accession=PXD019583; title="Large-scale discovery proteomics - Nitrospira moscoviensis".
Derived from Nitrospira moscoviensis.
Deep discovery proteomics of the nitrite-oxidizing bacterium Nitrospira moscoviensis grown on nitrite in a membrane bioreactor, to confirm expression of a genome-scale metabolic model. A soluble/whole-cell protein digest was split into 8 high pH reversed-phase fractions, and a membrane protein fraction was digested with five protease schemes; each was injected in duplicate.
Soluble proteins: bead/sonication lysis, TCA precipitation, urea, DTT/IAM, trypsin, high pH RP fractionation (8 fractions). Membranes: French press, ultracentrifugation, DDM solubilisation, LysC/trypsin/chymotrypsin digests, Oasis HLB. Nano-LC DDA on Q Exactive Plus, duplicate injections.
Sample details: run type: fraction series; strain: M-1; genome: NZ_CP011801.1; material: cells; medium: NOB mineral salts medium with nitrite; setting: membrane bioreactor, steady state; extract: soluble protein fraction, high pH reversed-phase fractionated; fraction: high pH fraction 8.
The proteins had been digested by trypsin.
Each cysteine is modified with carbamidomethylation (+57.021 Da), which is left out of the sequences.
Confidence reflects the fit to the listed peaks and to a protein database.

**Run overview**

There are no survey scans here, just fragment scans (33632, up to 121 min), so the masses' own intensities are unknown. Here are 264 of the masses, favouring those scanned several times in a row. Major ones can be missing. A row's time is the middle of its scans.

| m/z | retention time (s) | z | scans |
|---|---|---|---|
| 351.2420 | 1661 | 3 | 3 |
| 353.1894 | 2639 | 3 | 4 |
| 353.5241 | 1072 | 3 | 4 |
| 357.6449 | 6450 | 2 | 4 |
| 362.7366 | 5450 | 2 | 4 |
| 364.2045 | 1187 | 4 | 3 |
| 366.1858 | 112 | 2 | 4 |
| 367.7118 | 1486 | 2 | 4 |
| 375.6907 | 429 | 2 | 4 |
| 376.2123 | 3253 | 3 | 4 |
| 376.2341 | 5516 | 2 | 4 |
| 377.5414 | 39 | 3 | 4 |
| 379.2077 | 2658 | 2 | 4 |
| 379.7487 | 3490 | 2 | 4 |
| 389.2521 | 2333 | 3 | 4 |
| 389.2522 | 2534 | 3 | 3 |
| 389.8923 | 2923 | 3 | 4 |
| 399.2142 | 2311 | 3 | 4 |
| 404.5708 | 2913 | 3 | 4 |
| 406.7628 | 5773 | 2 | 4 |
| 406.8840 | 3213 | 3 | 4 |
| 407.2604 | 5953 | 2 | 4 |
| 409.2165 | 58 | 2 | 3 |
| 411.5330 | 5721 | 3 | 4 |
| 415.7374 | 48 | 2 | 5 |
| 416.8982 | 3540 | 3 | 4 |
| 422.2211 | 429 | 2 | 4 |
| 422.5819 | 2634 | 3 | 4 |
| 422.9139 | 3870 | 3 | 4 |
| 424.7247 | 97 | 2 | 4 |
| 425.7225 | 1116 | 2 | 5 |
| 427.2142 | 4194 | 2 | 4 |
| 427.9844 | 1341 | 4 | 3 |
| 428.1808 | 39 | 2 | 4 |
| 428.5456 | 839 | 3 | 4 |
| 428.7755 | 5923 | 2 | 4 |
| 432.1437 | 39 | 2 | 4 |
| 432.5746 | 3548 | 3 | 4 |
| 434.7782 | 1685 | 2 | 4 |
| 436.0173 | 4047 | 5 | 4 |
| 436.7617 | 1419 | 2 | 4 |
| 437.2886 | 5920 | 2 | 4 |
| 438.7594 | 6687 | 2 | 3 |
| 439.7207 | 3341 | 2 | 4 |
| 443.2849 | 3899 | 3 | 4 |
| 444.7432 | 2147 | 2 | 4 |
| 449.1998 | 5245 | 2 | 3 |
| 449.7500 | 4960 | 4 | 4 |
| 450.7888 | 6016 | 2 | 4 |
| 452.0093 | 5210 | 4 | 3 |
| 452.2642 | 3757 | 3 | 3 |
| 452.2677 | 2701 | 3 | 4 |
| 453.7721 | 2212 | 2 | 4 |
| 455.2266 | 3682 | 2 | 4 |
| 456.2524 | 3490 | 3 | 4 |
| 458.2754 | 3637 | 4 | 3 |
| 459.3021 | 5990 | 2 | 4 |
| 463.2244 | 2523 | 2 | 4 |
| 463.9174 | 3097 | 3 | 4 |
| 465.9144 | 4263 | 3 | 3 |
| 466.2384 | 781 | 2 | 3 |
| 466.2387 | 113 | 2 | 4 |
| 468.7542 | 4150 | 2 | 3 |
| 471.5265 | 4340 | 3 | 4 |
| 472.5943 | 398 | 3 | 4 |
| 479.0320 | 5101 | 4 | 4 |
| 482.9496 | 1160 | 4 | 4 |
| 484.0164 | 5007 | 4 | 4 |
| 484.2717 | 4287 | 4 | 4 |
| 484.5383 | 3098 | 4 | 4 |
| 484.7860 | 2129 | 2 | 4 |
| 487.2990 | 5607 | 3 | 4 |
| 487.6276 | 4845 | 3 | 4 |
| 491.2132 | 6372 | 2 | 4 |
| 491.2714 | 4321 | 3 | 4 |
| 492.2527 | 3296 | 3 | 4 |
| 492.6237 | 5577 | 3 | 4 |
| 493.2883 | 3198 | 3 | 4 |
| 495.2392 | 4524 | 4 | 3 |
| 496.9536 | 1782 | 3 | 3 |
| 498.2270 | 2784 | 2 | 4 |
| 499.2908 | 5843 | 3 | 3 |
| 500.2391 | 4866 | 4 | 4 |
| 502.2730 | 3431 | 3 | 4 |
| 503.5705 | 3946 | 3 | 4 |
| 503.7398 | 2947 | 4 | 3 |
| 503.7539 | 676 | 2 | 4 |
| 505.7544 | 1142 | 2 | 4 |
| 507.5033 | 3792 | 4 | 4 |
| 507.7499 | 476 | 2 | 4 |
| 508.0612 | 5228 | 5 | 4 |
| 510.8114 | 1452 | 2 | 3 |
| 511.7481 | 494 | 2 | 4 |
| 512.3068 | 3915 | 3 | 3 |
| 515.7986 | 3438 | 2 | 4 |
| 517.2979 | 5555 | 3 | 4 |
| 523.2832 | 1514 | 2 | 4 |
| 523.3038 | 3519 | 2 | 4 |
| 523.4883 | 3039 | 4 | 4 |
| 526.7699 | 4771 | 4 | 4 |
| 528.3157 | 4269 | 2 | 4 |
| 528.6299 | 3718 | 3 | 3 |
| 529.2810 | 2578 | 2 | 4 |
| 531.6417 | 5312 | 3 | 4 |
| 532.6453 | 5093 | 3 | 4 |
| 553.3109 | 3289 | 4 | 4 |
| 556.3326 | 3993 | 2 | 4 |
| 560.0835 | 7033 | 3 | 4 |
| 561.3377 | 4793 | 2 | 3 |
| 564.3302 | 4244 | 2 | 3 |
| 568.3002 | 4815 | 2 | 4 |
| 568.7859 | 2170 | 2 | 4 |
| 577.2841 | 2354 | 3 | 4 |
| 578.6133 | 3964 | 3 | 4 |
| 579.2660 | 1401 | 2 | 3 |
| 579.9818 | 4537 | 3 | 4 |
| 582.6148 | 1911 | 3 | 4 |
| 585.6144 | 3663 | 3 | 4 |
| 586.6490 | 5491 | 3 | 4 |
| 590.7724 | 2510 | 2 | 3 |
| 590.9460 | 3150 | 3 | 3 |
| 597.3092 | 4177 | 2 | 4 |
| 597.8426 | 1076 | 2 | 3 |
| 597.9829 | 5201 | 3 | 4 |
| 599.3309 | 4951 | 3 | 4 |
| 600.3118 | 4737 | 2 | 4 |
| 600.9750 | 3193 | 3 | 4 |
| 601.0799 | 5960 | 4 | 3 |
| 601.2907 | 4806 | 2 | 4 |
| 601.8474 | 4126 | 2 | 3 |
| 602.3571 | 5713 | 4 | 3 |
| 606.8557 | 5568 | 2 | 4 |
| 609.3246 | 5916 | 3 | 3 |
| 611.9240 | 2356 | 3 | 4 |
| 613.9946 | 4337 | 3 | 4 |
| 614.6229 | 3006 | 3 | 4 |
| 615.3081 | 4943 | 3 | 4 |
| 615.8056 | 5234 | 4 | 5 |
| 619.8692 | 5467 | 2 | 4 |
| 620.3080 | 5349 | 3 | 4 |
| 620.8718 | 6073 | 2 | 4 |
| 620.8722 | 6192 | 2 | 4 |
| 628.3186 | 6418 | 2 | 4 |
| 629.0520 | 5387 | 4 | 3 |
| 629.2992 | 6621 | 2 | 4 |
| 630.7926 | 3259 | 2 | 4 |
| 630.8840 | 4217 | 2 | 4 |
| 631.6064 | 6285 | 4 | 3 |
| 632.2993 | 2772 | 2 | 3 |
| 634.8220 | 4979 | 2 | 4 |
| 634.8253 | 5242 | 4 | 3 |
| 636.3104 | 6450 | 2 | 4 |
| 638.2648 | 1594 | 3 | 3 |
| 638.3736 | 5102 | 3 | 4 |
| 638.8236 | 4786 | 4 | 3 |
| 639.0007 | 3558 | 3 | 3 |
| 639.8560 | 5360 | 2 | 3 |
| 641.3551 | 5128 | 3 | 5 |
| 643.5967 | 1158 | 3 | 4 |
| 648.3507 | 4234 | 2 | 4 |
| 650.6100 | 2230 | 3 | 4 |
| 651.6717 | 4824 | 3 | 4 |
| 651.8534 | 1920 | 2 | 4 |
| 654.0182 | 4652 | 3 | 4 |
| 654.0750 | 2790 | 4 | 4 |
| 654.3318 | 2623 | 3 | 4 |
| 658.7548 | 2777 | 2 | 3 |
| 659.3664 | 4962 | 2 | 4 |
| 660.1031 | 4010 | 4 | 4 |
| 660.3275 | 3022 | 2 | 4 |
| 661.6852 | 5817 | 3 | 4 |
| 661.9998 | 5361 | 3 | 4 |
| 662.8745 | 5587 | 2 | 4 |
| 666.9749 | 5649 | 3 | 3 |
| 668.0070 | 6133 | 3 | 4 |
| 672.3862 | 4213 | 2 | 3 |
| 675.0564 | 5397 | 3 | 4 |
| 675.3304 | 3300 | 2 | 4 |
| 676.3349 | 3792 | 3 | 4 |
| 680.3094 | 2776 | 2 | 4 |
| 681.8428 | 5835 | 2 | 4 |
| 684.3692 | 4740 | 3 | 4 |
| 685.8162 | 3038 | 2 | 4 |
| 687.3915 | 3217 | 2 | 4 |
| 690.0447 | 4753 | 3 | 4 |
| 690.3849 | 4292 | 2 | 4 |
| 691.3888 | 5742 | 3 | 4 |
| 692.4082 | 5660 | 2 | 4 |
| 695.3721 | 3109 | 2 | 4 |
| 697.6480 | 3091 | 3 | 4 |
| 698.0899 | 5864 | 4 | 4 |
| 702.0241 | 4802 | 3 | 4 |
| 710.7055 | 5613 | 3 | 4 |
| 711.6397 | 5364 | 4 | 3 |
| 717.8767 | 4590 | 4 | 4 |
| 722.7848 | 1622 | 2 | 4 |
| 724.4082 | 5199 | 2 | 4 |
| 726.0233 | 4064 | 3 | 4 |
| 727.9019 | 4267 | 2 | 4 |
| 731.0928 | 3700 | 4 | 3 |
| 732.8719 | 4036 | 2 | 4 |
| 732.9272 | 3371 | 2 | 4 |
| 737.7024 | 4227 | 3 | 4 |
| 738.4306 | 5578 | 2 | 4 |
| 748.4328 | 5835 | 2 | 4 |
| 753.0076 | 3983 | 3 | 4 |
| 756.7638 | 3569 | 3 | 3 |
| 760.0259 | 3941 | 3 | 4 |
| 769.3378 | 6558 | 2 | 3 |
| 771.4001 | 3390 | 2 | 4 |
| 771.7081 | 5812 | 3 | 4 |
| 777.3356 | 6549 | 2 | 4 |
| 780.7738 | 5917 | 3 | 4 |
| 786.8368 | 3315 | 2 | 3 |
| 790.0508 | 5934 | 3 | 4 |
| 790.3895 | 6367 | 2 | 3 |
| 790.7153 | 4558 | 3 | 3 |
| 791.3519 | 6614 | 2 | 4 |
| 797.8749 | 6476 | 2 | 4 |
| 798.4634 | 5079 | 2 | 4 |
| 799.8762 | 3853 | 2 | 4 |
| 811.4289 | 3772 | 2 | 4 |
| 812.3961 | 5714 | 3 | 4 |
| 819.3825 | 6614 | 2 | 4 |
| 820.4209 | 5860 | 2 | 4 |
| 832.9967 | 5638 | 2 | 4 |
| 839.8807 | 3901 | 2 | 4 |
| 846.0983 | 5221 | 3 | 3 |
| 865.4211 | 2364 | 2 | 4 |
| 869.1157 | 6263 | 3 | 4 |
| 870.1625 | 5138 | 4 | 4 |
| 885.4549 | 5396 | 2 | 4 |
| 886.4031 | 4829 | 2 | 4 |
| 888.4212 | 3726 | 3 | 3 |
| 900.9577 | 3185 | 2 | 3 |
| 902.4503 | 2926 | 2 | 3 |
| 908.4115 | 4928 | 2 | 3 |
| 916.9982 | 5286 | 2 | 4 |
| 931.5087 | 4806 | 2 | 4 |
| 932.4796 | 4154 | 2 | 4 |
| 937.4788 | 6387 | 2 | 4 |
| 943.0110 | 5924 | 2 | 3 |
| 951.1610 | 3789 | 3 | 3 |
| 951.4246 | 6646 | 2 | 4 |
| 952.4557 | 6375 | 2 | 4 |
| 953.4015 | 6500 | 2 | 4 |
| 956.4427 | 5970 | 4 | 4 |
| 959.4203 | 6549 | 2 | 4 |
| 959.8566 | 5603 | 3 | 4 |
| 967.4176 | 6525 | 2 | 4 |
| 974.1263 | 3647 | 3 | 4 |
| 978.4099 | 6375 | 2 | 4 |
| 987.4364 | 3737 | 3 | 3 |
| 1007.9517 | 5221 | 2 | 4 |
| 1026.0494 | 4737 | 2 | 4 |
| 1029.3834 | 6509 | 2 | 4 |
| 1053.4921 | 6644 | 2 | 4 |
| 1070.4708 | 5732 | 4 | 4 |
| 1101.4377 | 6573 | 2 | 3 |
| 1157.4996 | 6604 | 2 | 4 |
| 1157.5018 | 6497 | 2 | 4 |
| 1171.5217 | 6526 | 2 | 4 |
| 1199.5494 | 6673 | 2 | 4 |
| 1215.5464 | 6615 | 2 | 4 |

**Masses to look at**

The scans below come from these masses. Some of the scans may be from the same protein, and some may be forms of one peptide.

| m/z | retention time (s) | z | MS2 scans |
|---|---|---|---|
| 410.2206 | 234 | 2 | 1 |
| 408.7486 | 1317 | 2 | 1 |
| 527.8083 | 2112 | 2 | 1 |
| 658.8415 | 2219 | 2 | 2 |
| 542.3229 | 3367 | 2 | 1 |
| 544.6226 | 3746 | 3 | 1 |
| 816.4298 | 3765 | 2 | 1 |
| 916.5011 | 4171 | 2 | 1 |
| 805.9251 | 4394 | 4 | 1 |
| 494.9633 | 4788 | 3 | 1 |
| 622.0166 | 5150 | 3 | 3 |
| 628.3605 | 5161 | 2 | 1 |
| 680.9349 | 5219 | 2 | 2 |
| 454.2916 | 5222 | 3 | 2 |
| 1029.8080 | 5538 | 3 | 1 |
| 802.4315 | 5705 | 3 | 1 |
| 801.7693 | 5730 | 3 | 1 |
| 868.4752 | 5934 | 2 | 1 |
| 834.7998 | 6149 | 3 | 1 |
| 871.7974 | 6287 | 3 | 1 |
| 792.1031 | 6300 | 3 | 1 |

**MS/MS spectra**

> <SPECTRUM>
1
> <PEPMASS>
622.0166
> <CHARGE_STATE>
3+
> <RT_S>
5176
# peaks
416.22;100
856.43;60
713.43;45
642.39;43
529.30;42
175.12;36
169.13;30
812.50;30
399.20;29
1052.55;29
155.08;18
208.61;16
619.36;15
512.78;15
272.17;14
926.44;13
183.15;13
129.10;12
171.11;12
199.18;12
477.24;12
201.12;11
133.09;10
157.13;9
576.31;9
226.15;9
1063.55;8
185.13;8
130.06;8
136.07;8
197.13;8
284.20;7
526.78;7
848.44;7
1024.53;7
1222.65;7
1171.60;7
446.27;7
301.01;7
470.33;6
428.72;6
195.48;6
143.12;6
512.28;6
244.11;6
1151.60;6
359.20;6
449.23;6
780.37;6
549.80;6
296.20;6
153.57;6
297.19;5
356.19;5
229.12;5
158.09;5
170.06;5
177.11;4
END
Labelled peaks: {"y1 +R": 175.12, "y4 +PGS": 416.22, "y4^2+": 208.61, "y5 +L": 529.30, "y6 +L": 642.39, "y7 +A": 713.43, "y8 +V": 812.50, "b9": 856.43, "b9^2+": 428.72, "b10^2+ +P": 477.24, "b11 +V": 1052.55, "b11^2+": 526.78, "b12 +V": 1151.60, "b12^2+": 576.31, "b13 +A": 1222.65, "y1-NH3": 158.09, "y4-NH3": 399.20, "y5-NH3": 512.28, "int. GL-CO": 143.12, "int. GP": 155.08, "int. AL-CO": 157.13, "int. PV-CO": 169.13, "int. GL": 171.11, "int. AL": 185.13, "int. PV": 197.13, "int. LD-CO": 201.12, "int. LD": 229.12, "int. GW": 244.11, "int. VAL": 284.20, "int. PVV": 296.20}
First choice: KGWGLDAAGPVVALLPGSR
Estimated confidence: 90%

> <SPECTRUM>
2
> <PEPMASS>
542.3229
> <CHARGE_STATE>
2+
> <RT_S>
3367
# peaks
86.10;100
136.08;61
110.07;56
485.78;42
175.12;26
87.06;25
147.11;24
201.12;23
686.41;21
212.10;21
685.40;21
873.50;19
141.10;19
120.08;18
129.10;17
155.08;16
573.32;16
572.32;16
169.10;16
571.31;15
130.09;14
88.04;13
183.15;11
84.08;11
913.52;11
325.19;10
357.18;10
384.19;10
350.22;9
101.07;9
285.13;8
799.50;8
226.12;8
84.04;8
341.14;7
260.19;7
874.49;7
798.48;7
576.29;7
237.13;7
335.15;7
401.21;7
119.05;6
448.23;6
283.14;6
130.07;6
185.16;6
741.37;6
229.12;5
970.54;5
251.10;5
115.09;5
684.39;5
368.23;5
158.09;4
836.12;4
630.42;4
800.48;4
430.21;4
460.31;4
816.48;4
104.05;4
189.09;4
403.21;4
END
Labelled peaks: {"y1 +K": 147.11, "y2 +L": 260.19, "y4 +TV": 460.31, "y6 +GL": 630.42, "y8 +AD": 816.48, "y9 +G": 873.50, "y10 +P": 970.54, "y10^2+": 485.78, "y1-H2O": 129.10, "y1-NH3": 130.09, "y8-H2O": 798.48, "a2": 183.15, "int. PGA": 226.12, "int. PGAD": 341.14, "int. ADGL": 357.18, "imm K-NH3": 84.08, "imm L/I": 86.10, "imm D": 88.04}
First choice: LPGADGLTVLK
Estimated confidence: 99%

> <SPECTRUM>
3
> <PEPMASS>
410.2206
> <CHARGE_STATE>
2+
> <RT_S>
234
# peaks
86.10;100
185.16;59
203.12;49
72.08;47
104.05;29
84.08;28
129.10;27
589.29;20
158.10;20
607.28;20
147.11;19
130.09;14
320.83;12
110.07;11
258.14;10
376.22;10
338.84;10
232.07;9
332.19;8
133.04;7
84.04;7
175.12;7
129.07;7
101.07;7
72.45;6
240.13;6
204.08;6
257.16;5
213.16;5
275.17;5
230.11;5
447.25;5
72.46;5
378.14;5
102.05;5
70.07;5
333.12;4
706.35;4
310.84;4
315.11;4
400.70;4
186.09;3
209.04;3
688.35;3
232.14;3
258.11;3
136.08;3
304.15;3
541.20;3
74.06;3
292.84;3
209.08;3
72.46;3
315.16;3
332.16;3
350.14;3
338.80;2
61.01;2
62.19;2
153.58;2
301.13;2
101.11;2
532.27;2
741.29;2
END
Labelled peaks: {"y1 +K": 147.11, "y2 +Q": 275.17, "y3 +T": 376.22, "y4 +A": 447.25, "y5 +C": 607.28, "y5^2+": 304.15, "y6 +V": 706.35, "b2 +LV": 213.16, "y1-H2O": 129.10, "y1-NH3": 130.09, "y2-H2O": 257.16, "y2-NH3": 258.14, "a2": 185.16, "int. CA-CO": 204.08, "int. TQ": 230.11, "int. CA": 232.07, "int. CAT-H2O": 315.11, "int. CAT": 333.12, "imm V": 72.08, "imm T": 74.06, "imm Q-NH3": 84.04, "imm K-NH3": 84.08, "imm L/I": 86.10, "imm Q": 101.07, "imm K": 101.11, "imm C(cam)": 133.04}
First choice: LVCATQK
Estimated confidence: 99%
Likely interfering peptide: MVGAEGQK, charge 2, m/z 410.20; its peaks: y3 332.19, y5 532.27, y6 589.29, y7 688.35

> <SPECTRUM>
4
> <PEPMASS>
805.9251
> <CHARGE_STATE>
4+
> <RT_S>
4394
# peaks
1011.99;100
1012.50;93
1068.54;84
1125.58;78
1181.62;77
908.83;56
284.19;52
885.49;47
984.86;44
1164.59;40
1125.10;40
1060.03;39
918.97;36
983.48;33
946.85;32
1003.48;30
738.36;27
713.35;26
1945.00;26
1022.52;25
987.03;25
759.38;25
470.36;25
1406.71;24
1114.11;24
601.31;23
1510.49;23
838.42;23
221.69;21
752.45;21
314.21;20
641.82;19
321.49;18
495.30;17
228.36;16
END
Labelled peaks: {"y5": 601.31, "y6 +H": 738.36, "y9 +NAV": 1022.52, "y11 +AA": 1164.59, "y13 +EL": 1406.71, "y18^2+": 918.97, "y19^2+ +E": 983.48, "y20^2+ +G": 1011.99, "y21^2+ +L": 1068.54, "y22^2+ +I": 1125.10, "y23^2+ +L": 1181.62, "b3 +LVA": 284.19, "b8": 759.38, "y16-NH3^2+": 838.42, "y20-NH3^2+": 1003.48, "y21-NH3^2+": 1060.03, "int. TVL": 314.21}
First choice: LVAATDSTVLILGESGTGKELAANAVHQNSPR as its M+1 isotope
Estimated confidence: 90%

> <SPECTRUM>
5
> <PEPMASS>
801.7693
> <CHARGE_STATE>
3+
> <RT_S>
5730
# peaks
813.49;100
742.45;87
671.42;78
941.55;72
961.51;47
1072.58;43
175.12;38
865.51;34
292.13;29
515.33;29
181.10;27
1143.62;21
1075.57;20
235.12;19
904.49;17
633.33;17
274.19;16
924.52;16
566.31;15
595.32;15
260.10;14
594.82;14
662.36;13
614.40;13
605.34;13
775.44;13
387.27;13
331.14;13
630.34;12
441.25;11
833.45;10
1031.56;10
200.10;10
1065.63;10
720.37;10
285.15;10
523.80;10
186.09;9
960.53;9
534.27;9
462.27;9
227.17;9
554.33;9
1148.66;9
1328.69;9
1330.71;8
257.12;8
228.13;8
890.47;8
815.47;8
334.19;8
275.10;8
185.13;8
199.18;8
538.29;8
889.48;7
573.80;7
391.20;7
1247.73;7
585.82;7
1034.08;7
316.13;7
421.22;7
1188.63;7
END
Labelled peaks: {"y1 +R": 175.12, "y2 +V": 274.19, "y3 +L": 387.27, "y4 +Q": 515.33, "y5 +V": 614.40, "y6 +G": 671.42, "y7 +A": 742.45, "y8 +A": 813.49, "y9 +Q": 941.55, "y10 +M": 1072.58, "y11 +A": 1143.62, "y14 +GGA": 1328.69, "b2 +AL": 185.13, "b5 +DPH": 534.27, "b6 +V": 633.33, "b7 +S": 720.37, "b8 +L": 833.45, "b9 +A": 904.49, "b10 +G": 961.51, "b12^2+ +IG": 566.31, "b13 +G": 1188.63, "b13^2+": 594.82, "b14^2+ +A": 630.34, "b15 +A": 1330.71, "y9-NH3": 924.52, "b13-H2O^2+": 585.82, "a6": 605.34, "int. GGA": 186.09, "int. QA": 200.10, "int. VQ": 228.13, "int. PH": 235.12, "int. GGAA": 257.12, "int. MQ": 260.10, "int. GVQ": 285.15, "int. AMQ": 331.14, "int. PHV": 334.19, "int. PHVS": 421.22, "b13^2+ isotope": 595.32}
First choice: ALDPHVSLAGIGGAAMQAAGVQLVR as its M+1 isotope
Estimated confidence: 99%

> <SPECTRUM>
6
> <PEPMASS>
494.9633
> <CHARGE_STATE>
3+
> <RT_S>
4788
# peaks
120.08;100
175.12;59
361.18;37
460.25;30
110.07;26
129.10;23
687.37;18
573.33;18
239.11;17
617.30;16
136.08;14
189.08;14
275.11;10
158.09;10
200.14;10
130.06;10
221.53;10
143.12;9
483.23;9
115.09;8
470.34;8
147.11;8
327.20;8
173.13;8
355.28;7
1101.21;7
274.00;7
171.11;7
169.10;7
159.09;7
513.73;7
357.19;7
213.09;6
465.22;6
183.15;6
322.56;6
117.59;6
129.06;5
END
Labelled peaks: {"y1 +R": 175.12, "y3 +AD": 361.18, "y4 +V": 460.25, "y5 +L": 573.33, "y6 +N": 687.37, "y1-NH3": 158.09, "int. LVN": 327.20, "int. WIG": 357.19, "imm W": 159.09}
First choice: VKWIGLVNLVADR
Estimated confidence: 90%

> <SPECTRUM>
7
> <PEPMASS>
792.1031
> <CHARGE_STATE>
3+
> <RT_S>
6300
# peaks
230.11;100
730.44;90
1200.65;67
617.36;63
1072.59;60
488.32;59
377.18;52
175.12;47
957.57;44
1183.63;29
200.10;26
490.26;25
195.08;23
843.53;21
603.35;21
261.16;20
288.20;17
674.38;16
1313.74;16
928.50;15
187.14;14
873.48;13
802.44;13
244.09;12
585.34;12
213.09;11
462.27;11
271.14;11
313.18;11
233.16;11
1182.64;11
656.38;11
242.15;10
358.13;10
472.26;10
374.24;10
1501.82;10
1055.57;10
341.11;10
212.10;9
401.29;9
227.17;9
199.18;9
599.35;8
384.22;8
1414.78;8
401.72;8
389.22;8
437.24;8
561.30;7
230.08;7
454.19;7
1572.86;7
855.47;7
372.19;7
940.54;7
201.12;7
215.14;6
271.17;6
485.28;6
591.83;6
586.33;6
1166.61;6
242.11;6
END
Labelled peaks: {"y1 +R": 175.12, "y2 +L": 288.20, "y3 +L": 401.29, "y4 +S": 488.32, "y5 +E": 617.36, "y6 +L": 730.44, "y7 +L": 843.53, "y8 +N": 957.57, "y9 +D": 1072.59, "y10 +Q": 1200.65, "y11 +I": 1313.74, "y12 +T": 1414.78, "y13 +S": 1501.82, "y14 +A": 1572.86, "b2 +TQ": 230.11, "b3 +F": 377.18, "b4 +L": 490.26, "b5 +L": 603.35, "b6 +A": 674.38, "b7 +Q": 802.44, "b8 +A": 873.48, "y2-NH3": 271.17, "y5-H2O": 599.35, "y8-NH3": 940.54, "y9-NH3": 1055.57, "y10-H2O": 1182.64, "y10-NH3": 1183.63, "y10-H2O^2+": 591.83, "b2-H2O": 212.10, "b2-NH3": 213.09, "b4-H2O": 472.26, "b5-H2O": 585.34, "b5-NH3": 586.33, "b6-H2O": 656.38, "b8-H2O": 855.47, "a4": 462.27, "int. TI-CO": 187.14, "int. LL-CO": 199.18, "int. AQ": 200.10, "int. SL": 201.12, "int. TI": 215.14, "int. LL": 227.17, "int. DN": 230.08, "int. FL-CO": 233.16, "int. IQ": 242.15, "int. QD": 244.09, "int. FL": 261.16, "int. AQA": 271.14, "int. LAQ": 313.18, "int. QDN": 358.13, "int. FLL": 374.24, "int. LAQA": 384.22, "int. QFL": 389.22}
First choice: TQFLLAQASTIQDNLLESLLR
Estimated confidence: 99%

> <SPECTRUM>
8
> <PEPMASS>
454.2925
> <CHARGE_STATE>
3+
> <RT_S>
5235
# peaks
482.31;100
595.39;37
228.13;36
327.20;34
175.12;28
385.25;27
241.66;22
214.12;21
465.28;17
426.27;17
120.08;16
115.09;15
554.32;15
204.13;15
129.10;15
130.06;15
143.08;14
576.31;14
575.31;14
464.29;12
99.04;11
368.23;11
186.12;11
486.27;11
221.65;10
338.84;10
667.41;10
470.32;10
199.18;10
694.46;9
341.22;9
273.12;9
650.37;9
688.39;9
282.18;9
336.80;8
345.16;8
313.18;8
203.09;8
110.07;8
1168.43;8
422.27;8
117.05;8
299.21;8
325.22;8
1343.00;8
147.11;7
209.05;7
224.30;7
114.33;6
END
Labelled peaks: {"y1 +R": 175.12, "y3 +PL": 385.25, "y4 +P": 482.31, "y4^2+": 241.66, "y5 +I": 595.39, "y6 +V": 694.46, "b2 +LN": 228.13, "b3 +V": 327.20, "b4 +V": 426.27, "b5 +Q": 554.32, "b6 +I": 667.41, "y3-NH3": 368.23, "y4-H2O": 464.29, "y4-NH3": 465.28, "a3": 299.21, "int. NVV": 313.18, "int. VQI": 341.22}
First choice: LNVVQIVIPPLR
Estimated confidence: 99%
Likely interfering peptide: AAAMVLIITGNVGK, charge 3, m/z 453.27; its peaks: b2 143.08, y1 147.11, y2 204.13, b3 214.12, b4 345.16, y6 575.31, y7 688.39

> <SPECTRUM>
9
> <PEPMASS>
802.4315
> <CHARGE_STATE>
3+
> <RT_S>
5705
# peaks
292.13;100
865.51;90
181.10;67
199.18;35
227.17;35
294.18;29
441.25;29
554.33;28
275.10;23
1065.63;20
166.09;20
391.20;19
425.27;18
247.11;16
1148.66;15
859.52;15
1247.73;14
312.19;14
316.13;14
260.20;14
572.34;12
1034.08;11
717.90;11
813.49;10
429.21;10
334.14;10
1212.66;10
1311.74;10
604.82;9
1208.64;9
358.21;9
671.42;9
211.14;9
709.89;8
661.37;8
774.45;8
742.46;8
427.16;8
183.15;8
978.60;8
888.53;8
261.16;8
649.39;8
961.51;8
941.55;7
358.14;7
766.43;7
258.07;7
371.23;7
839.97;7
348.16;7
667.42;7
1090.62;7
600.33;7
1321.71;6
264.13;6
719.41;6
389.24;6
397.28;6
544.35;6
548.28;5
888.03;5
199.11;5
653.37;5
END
Labelled peaks: {"y6": 671.42, "y7 +A": 742.46, "y8 +A": 813.49, "y9 +Q": 941.55, "b10": 961.51}
First choice: ALDPHVSLAGIGGAAMQAAGVQLVR as its M+3 isotope
Estimated confidence: 40%
Other candidates: ALDPHVSLAGIGGAAMQ[Deamidated]AAGVQLVR as its M+2 isotope (prob. 20%)
The extra dalton could be deamidation or an isotope peak.

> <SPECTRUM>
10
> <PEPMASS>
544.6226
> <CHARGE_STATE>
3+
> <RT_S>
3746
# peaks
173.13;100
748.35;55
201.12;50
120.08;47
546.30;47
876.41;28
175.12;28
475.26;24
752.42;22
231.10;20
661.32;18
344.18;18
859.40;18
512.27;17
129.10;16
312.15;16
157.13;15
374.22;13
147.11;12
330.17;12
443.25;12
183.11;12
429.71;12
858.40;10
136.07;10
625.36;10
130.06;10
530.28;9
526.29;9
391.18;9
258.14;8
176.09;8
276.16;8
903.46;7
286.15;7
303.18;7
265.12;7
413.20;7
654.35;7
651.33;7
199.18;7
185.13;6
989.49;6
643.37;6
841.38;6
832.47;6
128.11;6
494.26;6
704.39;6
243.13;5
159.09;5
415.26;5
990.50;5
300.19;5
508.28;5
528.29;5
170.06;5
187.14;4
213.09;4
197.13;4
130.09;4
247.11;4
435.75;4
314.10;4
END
Labelled peaks: {"y1 +R": 175.12, "y2 +Q": 303.18, "y3 +A": 374.22, "y4 +T": 475.26, "y5 +A": 546.30, "y6 +D": 661.32, "y7 +S": 748.35, "y8 +Q": 876.41, "y9 +I": 989.49, "b2 +TV": 201.12, "b3 +V": 300.19, "b5 +TE": 530.28, "b6 +L": 643.37, "y2-NH3": 286.15, "y5-H2O": 528.29, "y8-H2O": 858.40, "y8-NH3": 859.40, "y8-H2O^2+": 429.71, "b2-H2O": 183.11, "b5-H2O": 512.27, "b6-H2O": 625.36, "a2": 173.13, "int. TE-H2O": 213.09, "int. TE": 231.10, "int. EL": 243.13, "int. VTE-H2O": 312.15, "int. VTE": 330.17, "int. TEL": 344.18, "int. VTEL": 443.25}
First choice: TVVTELIQSDATAQR
Estimated confidence: 99%

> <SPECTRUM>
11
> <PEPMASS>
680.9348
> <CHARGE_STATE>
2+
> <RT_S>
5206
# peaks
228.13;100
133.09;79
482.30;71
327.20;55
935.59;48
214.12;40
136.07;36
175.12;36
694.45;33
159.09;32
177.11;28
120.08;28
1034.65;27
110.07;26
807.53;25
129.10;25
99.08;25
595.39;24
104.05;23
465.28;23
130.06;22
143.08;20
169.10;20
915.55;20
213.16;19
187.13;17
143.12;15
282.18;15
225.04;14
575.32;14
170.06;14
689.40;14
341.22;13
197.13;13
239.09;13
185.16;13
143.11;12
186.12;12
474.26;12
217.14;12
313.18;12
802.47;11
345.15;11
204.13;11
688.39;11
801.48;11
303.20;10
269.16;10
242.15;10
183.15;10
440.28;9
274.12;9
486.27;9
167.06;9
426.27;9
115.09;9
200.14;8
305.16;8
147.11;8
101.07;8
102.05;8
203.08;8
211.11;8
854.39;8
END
Same neutral mass as scan 8, in a different charge state and at about the same time. Shared peaks include that scan's b2, b3, b4, y1, y4, y5 and y6.
Labelled peaks: {"y1 +R": 175.12, "y4 +PPL": 482.30, "y5 +I": 595.39, "y6 +V": 694.45, "y7 +I": 807.53, "y8 +Q": 935.59, "y9 +V": 1034.65, "b2 +LN": 228.13, "b3 +V": 327.20, "b4 +V": 426.27, "y4-NH3": 465.28, "b2-NH3": 211.11, "a2": 200.14, "int. NVV": 313.18, "int. VQI": 341.22, "int. VVQI": 440.28, "imm Q": 101.07}
First choice: LNVVQIVIPPLR
Estimated confidence: 99%
Likely interfering peptide: AAAMVLIITGNVGK, charge 2, m/z 679.39; its peaks: b2 143.08, y1 147.11, y2 204.13, b3 214.12, y3 303.20, b4 345.15, y5 474.26, y7 688.39, y8 801.48

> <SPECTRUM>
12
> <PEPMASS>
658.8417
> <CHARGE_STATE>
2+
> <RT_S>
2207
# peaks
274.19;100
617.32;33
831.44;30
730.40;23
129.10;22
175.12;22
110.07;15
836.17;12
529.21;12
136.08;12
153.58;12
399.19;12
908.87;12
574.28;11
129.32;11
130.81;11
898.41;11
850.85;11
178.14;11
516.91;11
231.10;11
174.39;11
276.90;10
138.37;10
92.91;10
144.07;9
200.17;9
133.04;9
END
Labelled peaks: {"y1 +R": 175.12, "y2 +V": 274.19, "y5 +EVD": 617.32, "y6 +I": 730.40, "a2": 129.10}
First choice: VGSNQTIEVDVR
Estimated confidence: 90%

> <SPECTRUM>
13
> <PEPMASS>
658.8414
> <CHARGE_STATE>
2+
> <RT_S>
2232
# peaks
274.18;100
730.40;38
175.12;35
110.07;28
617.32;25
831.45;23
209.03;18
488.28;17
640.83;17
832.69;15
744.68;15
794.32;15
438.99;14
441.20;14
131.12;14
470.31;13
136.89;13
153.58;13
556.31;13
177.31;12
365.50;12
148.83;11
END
Same precursor as scan 12 and at about the same time. Shared peaks include scan 12's y1, y2, y5 and y6.
Labelled peaks: {"y1 +R": 175.12, "y2 +V": 274.18, "y4 +VD": 488.28, "y5 +E": 617.32, "y6 +I": 730.40, "y7 +T": 831.45}
First choice: VGSNQTIEVDVR
Estimated confidence: 99%

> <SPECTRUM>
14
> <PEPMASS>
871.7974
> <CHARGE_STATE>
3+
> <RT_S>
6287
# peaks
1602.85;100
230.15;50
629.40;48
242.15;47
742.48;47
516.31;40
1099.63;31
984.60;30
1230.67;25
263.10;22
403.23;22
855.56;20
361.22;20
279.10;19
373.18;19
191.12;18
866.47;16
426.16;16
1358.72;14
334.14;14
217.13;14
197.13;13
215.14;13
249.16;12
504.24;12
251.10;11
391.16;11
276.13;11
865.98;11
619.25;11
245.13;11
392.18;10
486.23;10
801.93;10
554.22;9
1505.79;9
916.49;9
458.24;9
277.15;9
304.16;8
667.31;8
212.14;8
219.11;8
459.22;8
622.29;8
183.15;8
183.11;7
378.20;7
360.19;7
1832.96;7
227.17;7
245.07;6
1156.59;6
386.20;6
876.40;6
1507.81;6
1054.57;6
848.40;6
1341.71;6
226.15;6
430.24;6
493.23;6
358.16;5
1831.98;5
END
Labelled peaks: {"y2 +ER": 304.16, "y3 +V": 403.23, "y4 +I": 516.31, "y5 +L": 629.40, "y6 +L": 742.48, "y7 +L": 855.56, "y8 +E": 984.60, "y9 +D": 1099.63, "y10 +M": 1230.67, "y11 +Q": 1358.72, "y12 +F": 1505.79, "y13 +P": 1602.85, "y13^2+": 801.93, "y14^2+ +K": 865.98, "y15 +T": 1831.98, "y15^2+": 916.49, "y17^2+ +YI": 1054.57, "b3 +LGA": 242.15, "b5 +FD": 504.24, "b6 +Y": 667.31, "y3-NH3": 386.20, "y11-NH3": 1341.71, "b5-H2O": 486.23, "int. AF-CO": 191.12, "int. IT-H2O": 197.13, "int. TK-H2O": 212.14, "int. IT": 215.14, "int. PF-CO": 217.13, "int. AF": 219.11, "int. KP": 226.15, "int. LL": 227.17, "int. TK": 230.15, "int. DE": 245.07, "int. PF": 245.13, "int. YI-CO": 249.16, "int. DY-CO": 251.10, "int. FD": 263.10, "int. FQ": 276.13, "int. YI": 277.15, "int. DY": 279.10, "int. AFD": 334.14, "int. DEL": 358.16, "int. YIT-H2O": 360.19, "int. PFQ": 373.18, "int. YIT": 378.20, "int. GAFD": 391.16, "int. DYI": 392.18, "int. FDY": 426.16, "int. DYIT": 493.23, "int. PFQMD": 619.25}
First choice: LGAFDYITKPFQMDELLLIVER as its M+2 isotope
Estimated confidence: 99%

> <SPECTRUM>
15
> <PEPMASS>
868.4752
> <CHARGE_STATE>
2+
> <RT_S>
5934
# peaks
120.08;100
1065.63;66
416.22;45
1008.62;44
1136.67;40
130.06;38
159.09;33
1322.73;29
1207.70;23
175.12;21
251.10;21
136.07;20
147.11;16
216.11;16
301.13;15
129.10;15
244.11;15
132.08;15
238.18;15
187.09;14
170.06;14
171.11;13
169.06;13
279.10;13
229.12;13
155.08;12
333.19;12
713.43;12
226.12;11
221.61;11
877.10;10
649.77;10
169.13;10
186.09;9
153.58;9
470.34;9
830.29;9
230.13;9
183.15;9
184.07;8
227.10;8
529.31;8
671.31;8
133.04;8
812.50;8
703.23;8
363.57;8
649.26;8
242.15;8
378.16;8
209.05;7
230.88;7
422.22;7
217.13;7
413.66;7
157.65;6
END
Against scan 1, the neutral mass is about 128.09 Da lighter. Shared peaks include that scan's y1, y4, y5, y7 and y8.
Labelled peaks: {"y1 +R": 175.12, "y4 +PGS": 416.22, "y5 +L": 529.31, "y7 +AL": 713.43, "y8 +V": 812.50, "y10 +PV": 1008.62, "y11 +G": 1065.63, "y12 +A": 1136.67, "y13 +A": 1207.70, "y14 +D": 1322.73, "b2 +GW": 244.11, "b3 +G": 301.13, "b7": 671.31, "a2": 216.11, "int. GP": 155.08, "int. GL": 171.11, "int. AGP": 226.12, "int. LD": 229.12, "imm W": 159.09}
First choice: GWGLDAAGPVVALLPGSR
Estimated confidence: 98%

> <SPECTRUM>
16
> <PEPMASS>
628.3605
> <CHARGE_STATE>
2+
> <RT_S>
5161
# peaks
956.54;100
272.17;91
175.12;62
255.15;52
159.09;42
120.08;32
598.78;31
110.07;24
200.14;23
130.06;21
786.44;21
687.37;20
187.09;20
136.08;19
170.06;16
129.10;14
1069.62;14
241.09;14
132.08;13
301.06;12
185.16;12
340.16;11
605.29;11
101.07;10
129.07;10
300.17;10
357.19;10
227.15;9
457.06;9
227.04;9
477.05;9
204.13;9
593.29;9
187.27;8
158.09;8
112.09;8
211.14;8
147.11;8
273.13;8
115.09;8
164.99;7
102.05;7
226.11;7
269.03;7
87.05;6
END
Labelled peaks: {"y1 +R": 175.12, "y6": 687.37, "y7 +V": 786.44, "y9 +GL": 956.54, "y10 +I": 1069.62, "b2 +WI": 300.17, "b3 +G": 357.19, "y1-NH3": 158.09, "a2": 272.17, "imm N": 87.05, "imm R-NH3": 112.09, "imm W": 159.09}
First choice: WIGLVNLVADR
Estimated confidence: 99%

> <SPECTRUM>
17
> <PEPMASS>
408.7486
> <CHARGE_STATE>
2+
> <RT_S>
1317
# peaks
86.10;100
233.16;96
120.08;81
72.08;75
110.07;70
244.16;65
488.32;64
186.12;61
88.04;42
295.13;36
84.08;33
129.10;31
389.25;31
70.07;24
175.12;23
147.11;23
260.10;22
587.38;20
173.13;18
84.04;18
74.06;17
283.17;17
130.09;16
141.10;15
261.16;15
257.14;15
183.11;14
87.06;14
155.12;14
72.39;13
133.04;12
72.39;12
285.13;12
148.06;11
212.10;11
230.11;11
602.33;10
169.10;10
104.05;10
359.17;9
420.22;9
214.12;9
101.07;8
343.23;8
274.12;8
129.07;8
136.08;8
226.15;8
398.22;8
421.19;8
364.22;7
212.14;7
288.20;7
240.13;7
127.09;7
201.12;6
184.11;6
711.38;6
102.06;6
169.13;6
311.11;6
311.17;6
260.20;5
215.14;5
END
Labelled peaks: {"y1 +R": 175.12, "y2 +L": 288.20, "y3 +T": 389.25, "y4 +V": 488.32, "y5 +V": 587.38, "b2 +AG": 129.07, "b3 +T": 230.11, "y7-H2O^2+": 364.22, "b3-H2O": 212.10, "b4-H2O": 311.17, "a2": 101.07, "imm V": 72.08, "imm T": 74.06, "imm L/I": 86.10}
First choice: AGTVVTLR
Estimated confidence: 99%

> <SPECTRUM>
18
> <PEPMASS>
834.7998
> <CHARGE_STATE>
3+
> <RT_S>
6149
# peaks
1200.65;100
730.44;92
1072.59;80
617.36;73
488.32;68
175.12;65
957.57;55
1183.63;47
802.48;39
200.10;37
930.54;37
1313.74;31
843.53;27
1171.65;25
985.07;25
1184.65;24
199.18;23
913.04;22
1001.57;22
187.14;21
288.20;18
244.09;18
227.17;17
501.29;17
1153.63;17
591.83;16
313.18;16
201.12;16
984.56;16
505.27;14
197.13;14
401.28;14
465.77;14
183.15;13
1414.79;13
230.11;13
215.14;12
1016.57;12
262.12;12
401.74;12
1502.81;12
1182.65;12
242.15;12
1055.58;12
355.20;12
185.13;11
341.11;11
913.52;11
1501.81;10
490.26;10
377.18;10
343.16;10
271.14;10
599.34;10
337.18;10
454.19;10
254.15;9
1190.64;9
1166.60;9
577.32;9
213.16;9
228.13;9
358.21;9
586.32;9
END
Compared with scan 7, the neutral mass is about 128.09 Da heavier. The peaks in common include that scan's y6, y7, y8, y9, y10, y11, y12 and y13. Shifted by that mass: scan 7's b2 to 358.21 (b3 here), b3 to 505.27 (b4 here), b6 to 802.48 (b7 here), b7 to 930.54 (b8 here), b8 to 1001.57 (b9 here).
Labelled peaks: {"y1 +R": 175.12, "y2 +L": 288.20, "y3 +L": 401.28, "y4 +S": 488.32, "y5 +E": 617.36, "y6 +L": 730.44, "y7 +L": 843.53, "y8 +N": 957.57, "y9 +D": 1072.59, "y10 +Q": 1200.65, "y11 +I": 1313.74, "y12 +T": 1414.79, "y13 +S": 1501.81, "b3 +KTQ": 358.21, "b4 +F": 505.27, "b7 +LLA": 802.48, "b7^2+": 401.74, "b8 +Q": 930.54, "b8^2+": 465.77, "b9 +A": 1001.57, "b9^2+": 501.29, "y5-H2O": 599.34, "y9-NH3": 1055.58, "y10-H2O": 1182.65, "y10-NH3": 1183.63, "y10-H2O^2+": 591.83, "b8-NH3": 913.52, "b9-NH3": 984.56, "b11-H2O": 1171.65, "b11-H2O^2+": 586.32, "int. LA": 185.13, "int. TI-CO": 187.14, "int. TI-H2O": 197.13, "int. LL-CO": 199.18, "int. AQ": 200.10, "int. SL": 201.12, "int. TI": 215.14, "int. LL": 227.17, "int. NL": 228.13, "int. TQ": 230.11, "int. IQ": 242.15, "int. QD": 244.09, "int. AQA": 271.14, "int. LAQ": 313.18, "int. DNL": 343.16, "int. TQF": 377.18, "int. TQFL": 490.26, "y13 isotope": 1502.81}
First choice: KTQFLLAQASTIQDNLLESLLR
Estimated confidence: 99%

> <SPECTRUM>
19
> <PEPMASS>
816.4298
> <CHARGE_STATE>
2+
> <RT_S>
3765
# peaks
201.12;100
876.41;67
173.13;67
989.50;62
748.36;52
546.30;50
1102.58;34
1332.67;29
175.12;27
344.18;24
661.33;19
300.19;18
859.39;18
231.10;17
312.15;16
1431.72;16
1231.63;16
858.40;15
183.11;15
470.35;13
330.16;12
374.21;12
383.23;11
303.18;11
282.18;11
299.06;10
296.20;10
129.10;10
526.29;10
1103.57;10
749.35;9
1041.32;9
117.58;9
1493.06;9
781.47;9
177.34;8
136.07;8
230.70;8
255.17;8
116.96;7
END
The same neutral mass as scan 10, at another charge and at about the same time. The peaks in common include that scan's y1, y2, y3, y5, y6, y7, y8 and y9.
Labelled peaks: {"y1 +R": 175.12, "y2 +Q": 303.18, "y3 +A": 374.21, "y5 +AT": 546.30, "y6 +D": 661.33, "y7 +S": 748.36, "y8 +Q": 876.41, "y9 +I": 989.50, "y10 +L": 1102.58, "y11 +E": 1231.63, "y12 +T": 1332.67, "y13 +V": 1431.72, "b2 +TV": 201.12, "b3 +V": 300.19, "y8-H2O": 858.40, "y8-NH3": 859.39, "b2-H2O": 183.11, "b3-H2O": 282.18, "b4-H2O": 383.23, "a2": 173.13, "int. TE": 231.10, "int. VTE-H2O": 312.15, "int. VTE": 330.16, "int. TEL": 344.18}
First choice: TVVTELIQSDATAQR
Estimated confidence: 99%

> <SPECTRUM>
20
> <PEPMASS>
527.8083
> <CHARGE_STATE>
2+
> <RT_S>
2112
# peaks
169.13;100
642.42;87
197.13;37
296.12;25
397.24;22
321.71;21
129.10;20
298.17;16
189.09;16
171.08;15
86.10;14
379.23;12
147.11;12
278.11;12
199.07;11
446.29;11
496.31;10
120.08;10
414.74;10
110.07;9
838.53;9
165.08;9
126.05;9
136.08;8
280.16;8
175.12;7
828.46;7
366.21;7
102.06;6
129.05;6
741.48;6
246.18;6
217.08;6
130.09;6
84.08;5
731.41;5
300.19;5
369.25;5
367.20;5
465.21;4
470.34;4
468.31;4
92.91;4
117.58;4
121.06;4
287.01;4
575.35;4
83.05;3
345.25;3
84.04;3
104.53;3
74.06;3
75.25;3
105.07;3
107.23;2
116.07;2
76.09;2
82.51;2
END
Labelled peaks: {"y1 +K": 147.11, "y2 +V": 246.18, "y3 +V": 345.25, "y4 +T": 446.29, "y6 +PV": 642.42, "y6^2+": 321.71, "y7 +V": 741.48, "y8 +P": 838.53, "b2 +ES": 217.08, "y1-H2O": 129.10, "y1-NH3": 130.09, "b2-H2O": 199.07, "b3-H2O": 296.12, "a1": 102.06, "a2": 189.09, "int. PVT-H2O": 280.16, "int. PVT": 298.17, "int. VTV": 300.19, "int. VPVT": 397.24, "int. PVTVV": 496.31, "imm T": 74.06, "imm E-H2O": 84.04, "imm K-NH3": 84.08}
First choice: ESPVPVTVVK
Estimated confidence: 99%

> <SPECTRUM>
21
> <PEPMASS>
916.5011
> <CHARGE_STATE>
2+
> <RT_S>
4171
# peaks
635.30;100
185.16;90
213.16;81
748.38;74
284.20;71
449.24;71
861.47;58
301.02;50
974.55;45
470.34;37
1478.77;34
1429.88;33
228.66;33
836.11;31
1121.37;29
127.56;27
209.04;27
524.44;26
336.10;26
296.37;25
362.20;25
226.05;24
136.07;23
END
Labelled peaks: {"y4": 362.20, "y5 +S": 449.24, "y7 +GE": 635.30, "y8 +L": 748.38, "y9 +I": 861.47, "y10 +L": 974.55, "b2 +LV": 213.16, "b3 +A": 284.20, "a2": 185.16}
First choice: LVAATDSTVLILGESGTGK
Estimated confidence: 90%

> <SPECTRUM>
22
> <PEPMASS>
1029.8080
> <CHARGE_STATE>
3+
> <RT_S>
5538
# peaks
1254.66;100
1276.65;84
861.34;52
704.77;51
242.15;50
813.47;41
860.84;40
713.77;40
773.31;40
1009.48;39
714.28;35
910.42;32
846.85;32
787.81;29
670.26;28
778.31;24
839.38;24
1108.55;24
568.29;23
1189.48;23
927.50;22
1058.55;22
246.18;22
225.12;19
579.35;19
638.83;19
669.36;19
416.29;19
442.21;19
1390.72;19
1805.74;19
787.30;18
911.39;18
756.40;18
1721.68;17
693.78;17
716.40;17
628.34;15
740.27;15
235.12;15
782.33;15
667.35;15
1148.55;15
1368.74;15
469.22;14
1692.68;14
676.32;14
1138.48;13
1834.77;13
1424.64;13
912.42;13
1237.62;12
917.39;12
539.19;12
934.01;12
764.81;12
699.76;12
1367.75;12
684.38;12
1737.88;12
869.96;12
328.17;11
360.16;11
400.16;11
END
Labelled peaks: none
First choice: not identified

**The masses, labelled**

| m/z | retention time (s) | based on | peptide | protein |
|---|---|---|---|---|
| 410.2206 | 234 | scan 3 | LVCATQK | Sigma-54 dependent transcriptional regulator (A0A0K2GHD4) |
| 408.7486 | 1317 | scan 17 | AGTVVTLR | Sigma-54 dependent transcriptional regulator (A0A0K2GHD4) |
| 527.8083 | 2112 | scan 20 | ESPVPVTVVK | lpxB |
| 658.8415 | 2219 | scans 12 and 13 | VGSNQTIEVDVR | Sigma-54 dependent transcriptional regulator (A0A0K2GHD4) |
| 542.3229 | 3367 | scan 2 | LPGADGLTVLK | Sigma-54 dependent transcriptional regulator (A0A0K2GHD4) |
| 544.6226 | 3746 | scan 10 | TVVTELIQSDATAQR | lpxB |
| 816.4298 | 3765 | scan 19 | TVVTELIQSDATAQR | lpxB |
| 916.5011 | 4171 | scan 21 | LVAATDSTVLILGESGTGK | Sigma-54 dependent transcriptional regulator (A0A0K2GHD4) |
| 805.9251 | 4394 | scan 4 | LVAATDSTVLILGESGTGKELAANAVHQNSPR as its M+1 isotope | Sigma-54 dependent transcriptional regulator (A0A0K2GHD4) |
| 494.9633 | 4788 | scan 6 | VKWIGLVNLVADR | lpxB |
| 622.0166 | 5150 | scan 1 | KGWGLDAAGPVVALLPGSR | lpxB |
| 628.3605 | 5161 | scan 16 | WIGLVNLVADR | lpxB |
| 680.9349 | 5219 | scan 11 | LNVVQIVIPPLR | Sigma-54 dependent transcriptional regulator (A0A0K2GHD4) |
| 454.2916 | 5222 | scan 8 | LNVVQIVIPPLR | Sigma-54 dependent transcriptional regulator (A0A0K2GHD4) |
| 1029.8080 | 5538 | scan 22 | no label | - |
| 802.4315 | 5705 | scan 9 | ALDPHVSLAGIGGAAMQAAGVQLVR as its M+3 isotope (only a guess) | lpxB, if the peptide is right |
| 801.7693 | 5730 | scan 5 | ALDPHVSLAGIGGAAMQAAGVQLVR as its M+1 isotope | lpxB |
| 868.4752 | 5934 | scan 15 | GWGLDAAGPVVALLPGSR | lpxB |
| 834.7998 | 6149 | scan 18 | KTQFLLAQASTIQDNLLESLLR | lpxB |
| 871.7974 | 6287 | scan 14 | LGAFDYITKPFQMDELLLIVER as its M+2 isotope | Sigma-54 dependent transcriptional regulator (A0A0K2GHD4) |
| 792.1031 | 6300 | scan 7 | TQFLLAQASTIQDNLLESLLR | lpxB |

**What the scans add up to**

- Scans 1, 5, 6, 7, 10, 15, 16, 18, 19 and 20: 9 peptides of Lipid-A-disaccharide synthase (lpxB, A0A0K2GG48). These scans cover residues 26-50, 177-195, 219-250 and 301-328 of its 376 residues. Scan 9 may belong here too.
- Scans 2, 3, 4, 8, 11, 12, 13, 14, 17 and 21: 8 peptides of Sigma-54 dependent transcriptional regulator (NITMOv2_3630, A0A0K2GHD4). These scans cover residues 57-67, 96-125, 160-191, 268-286 and 305-316 of its 482 residues.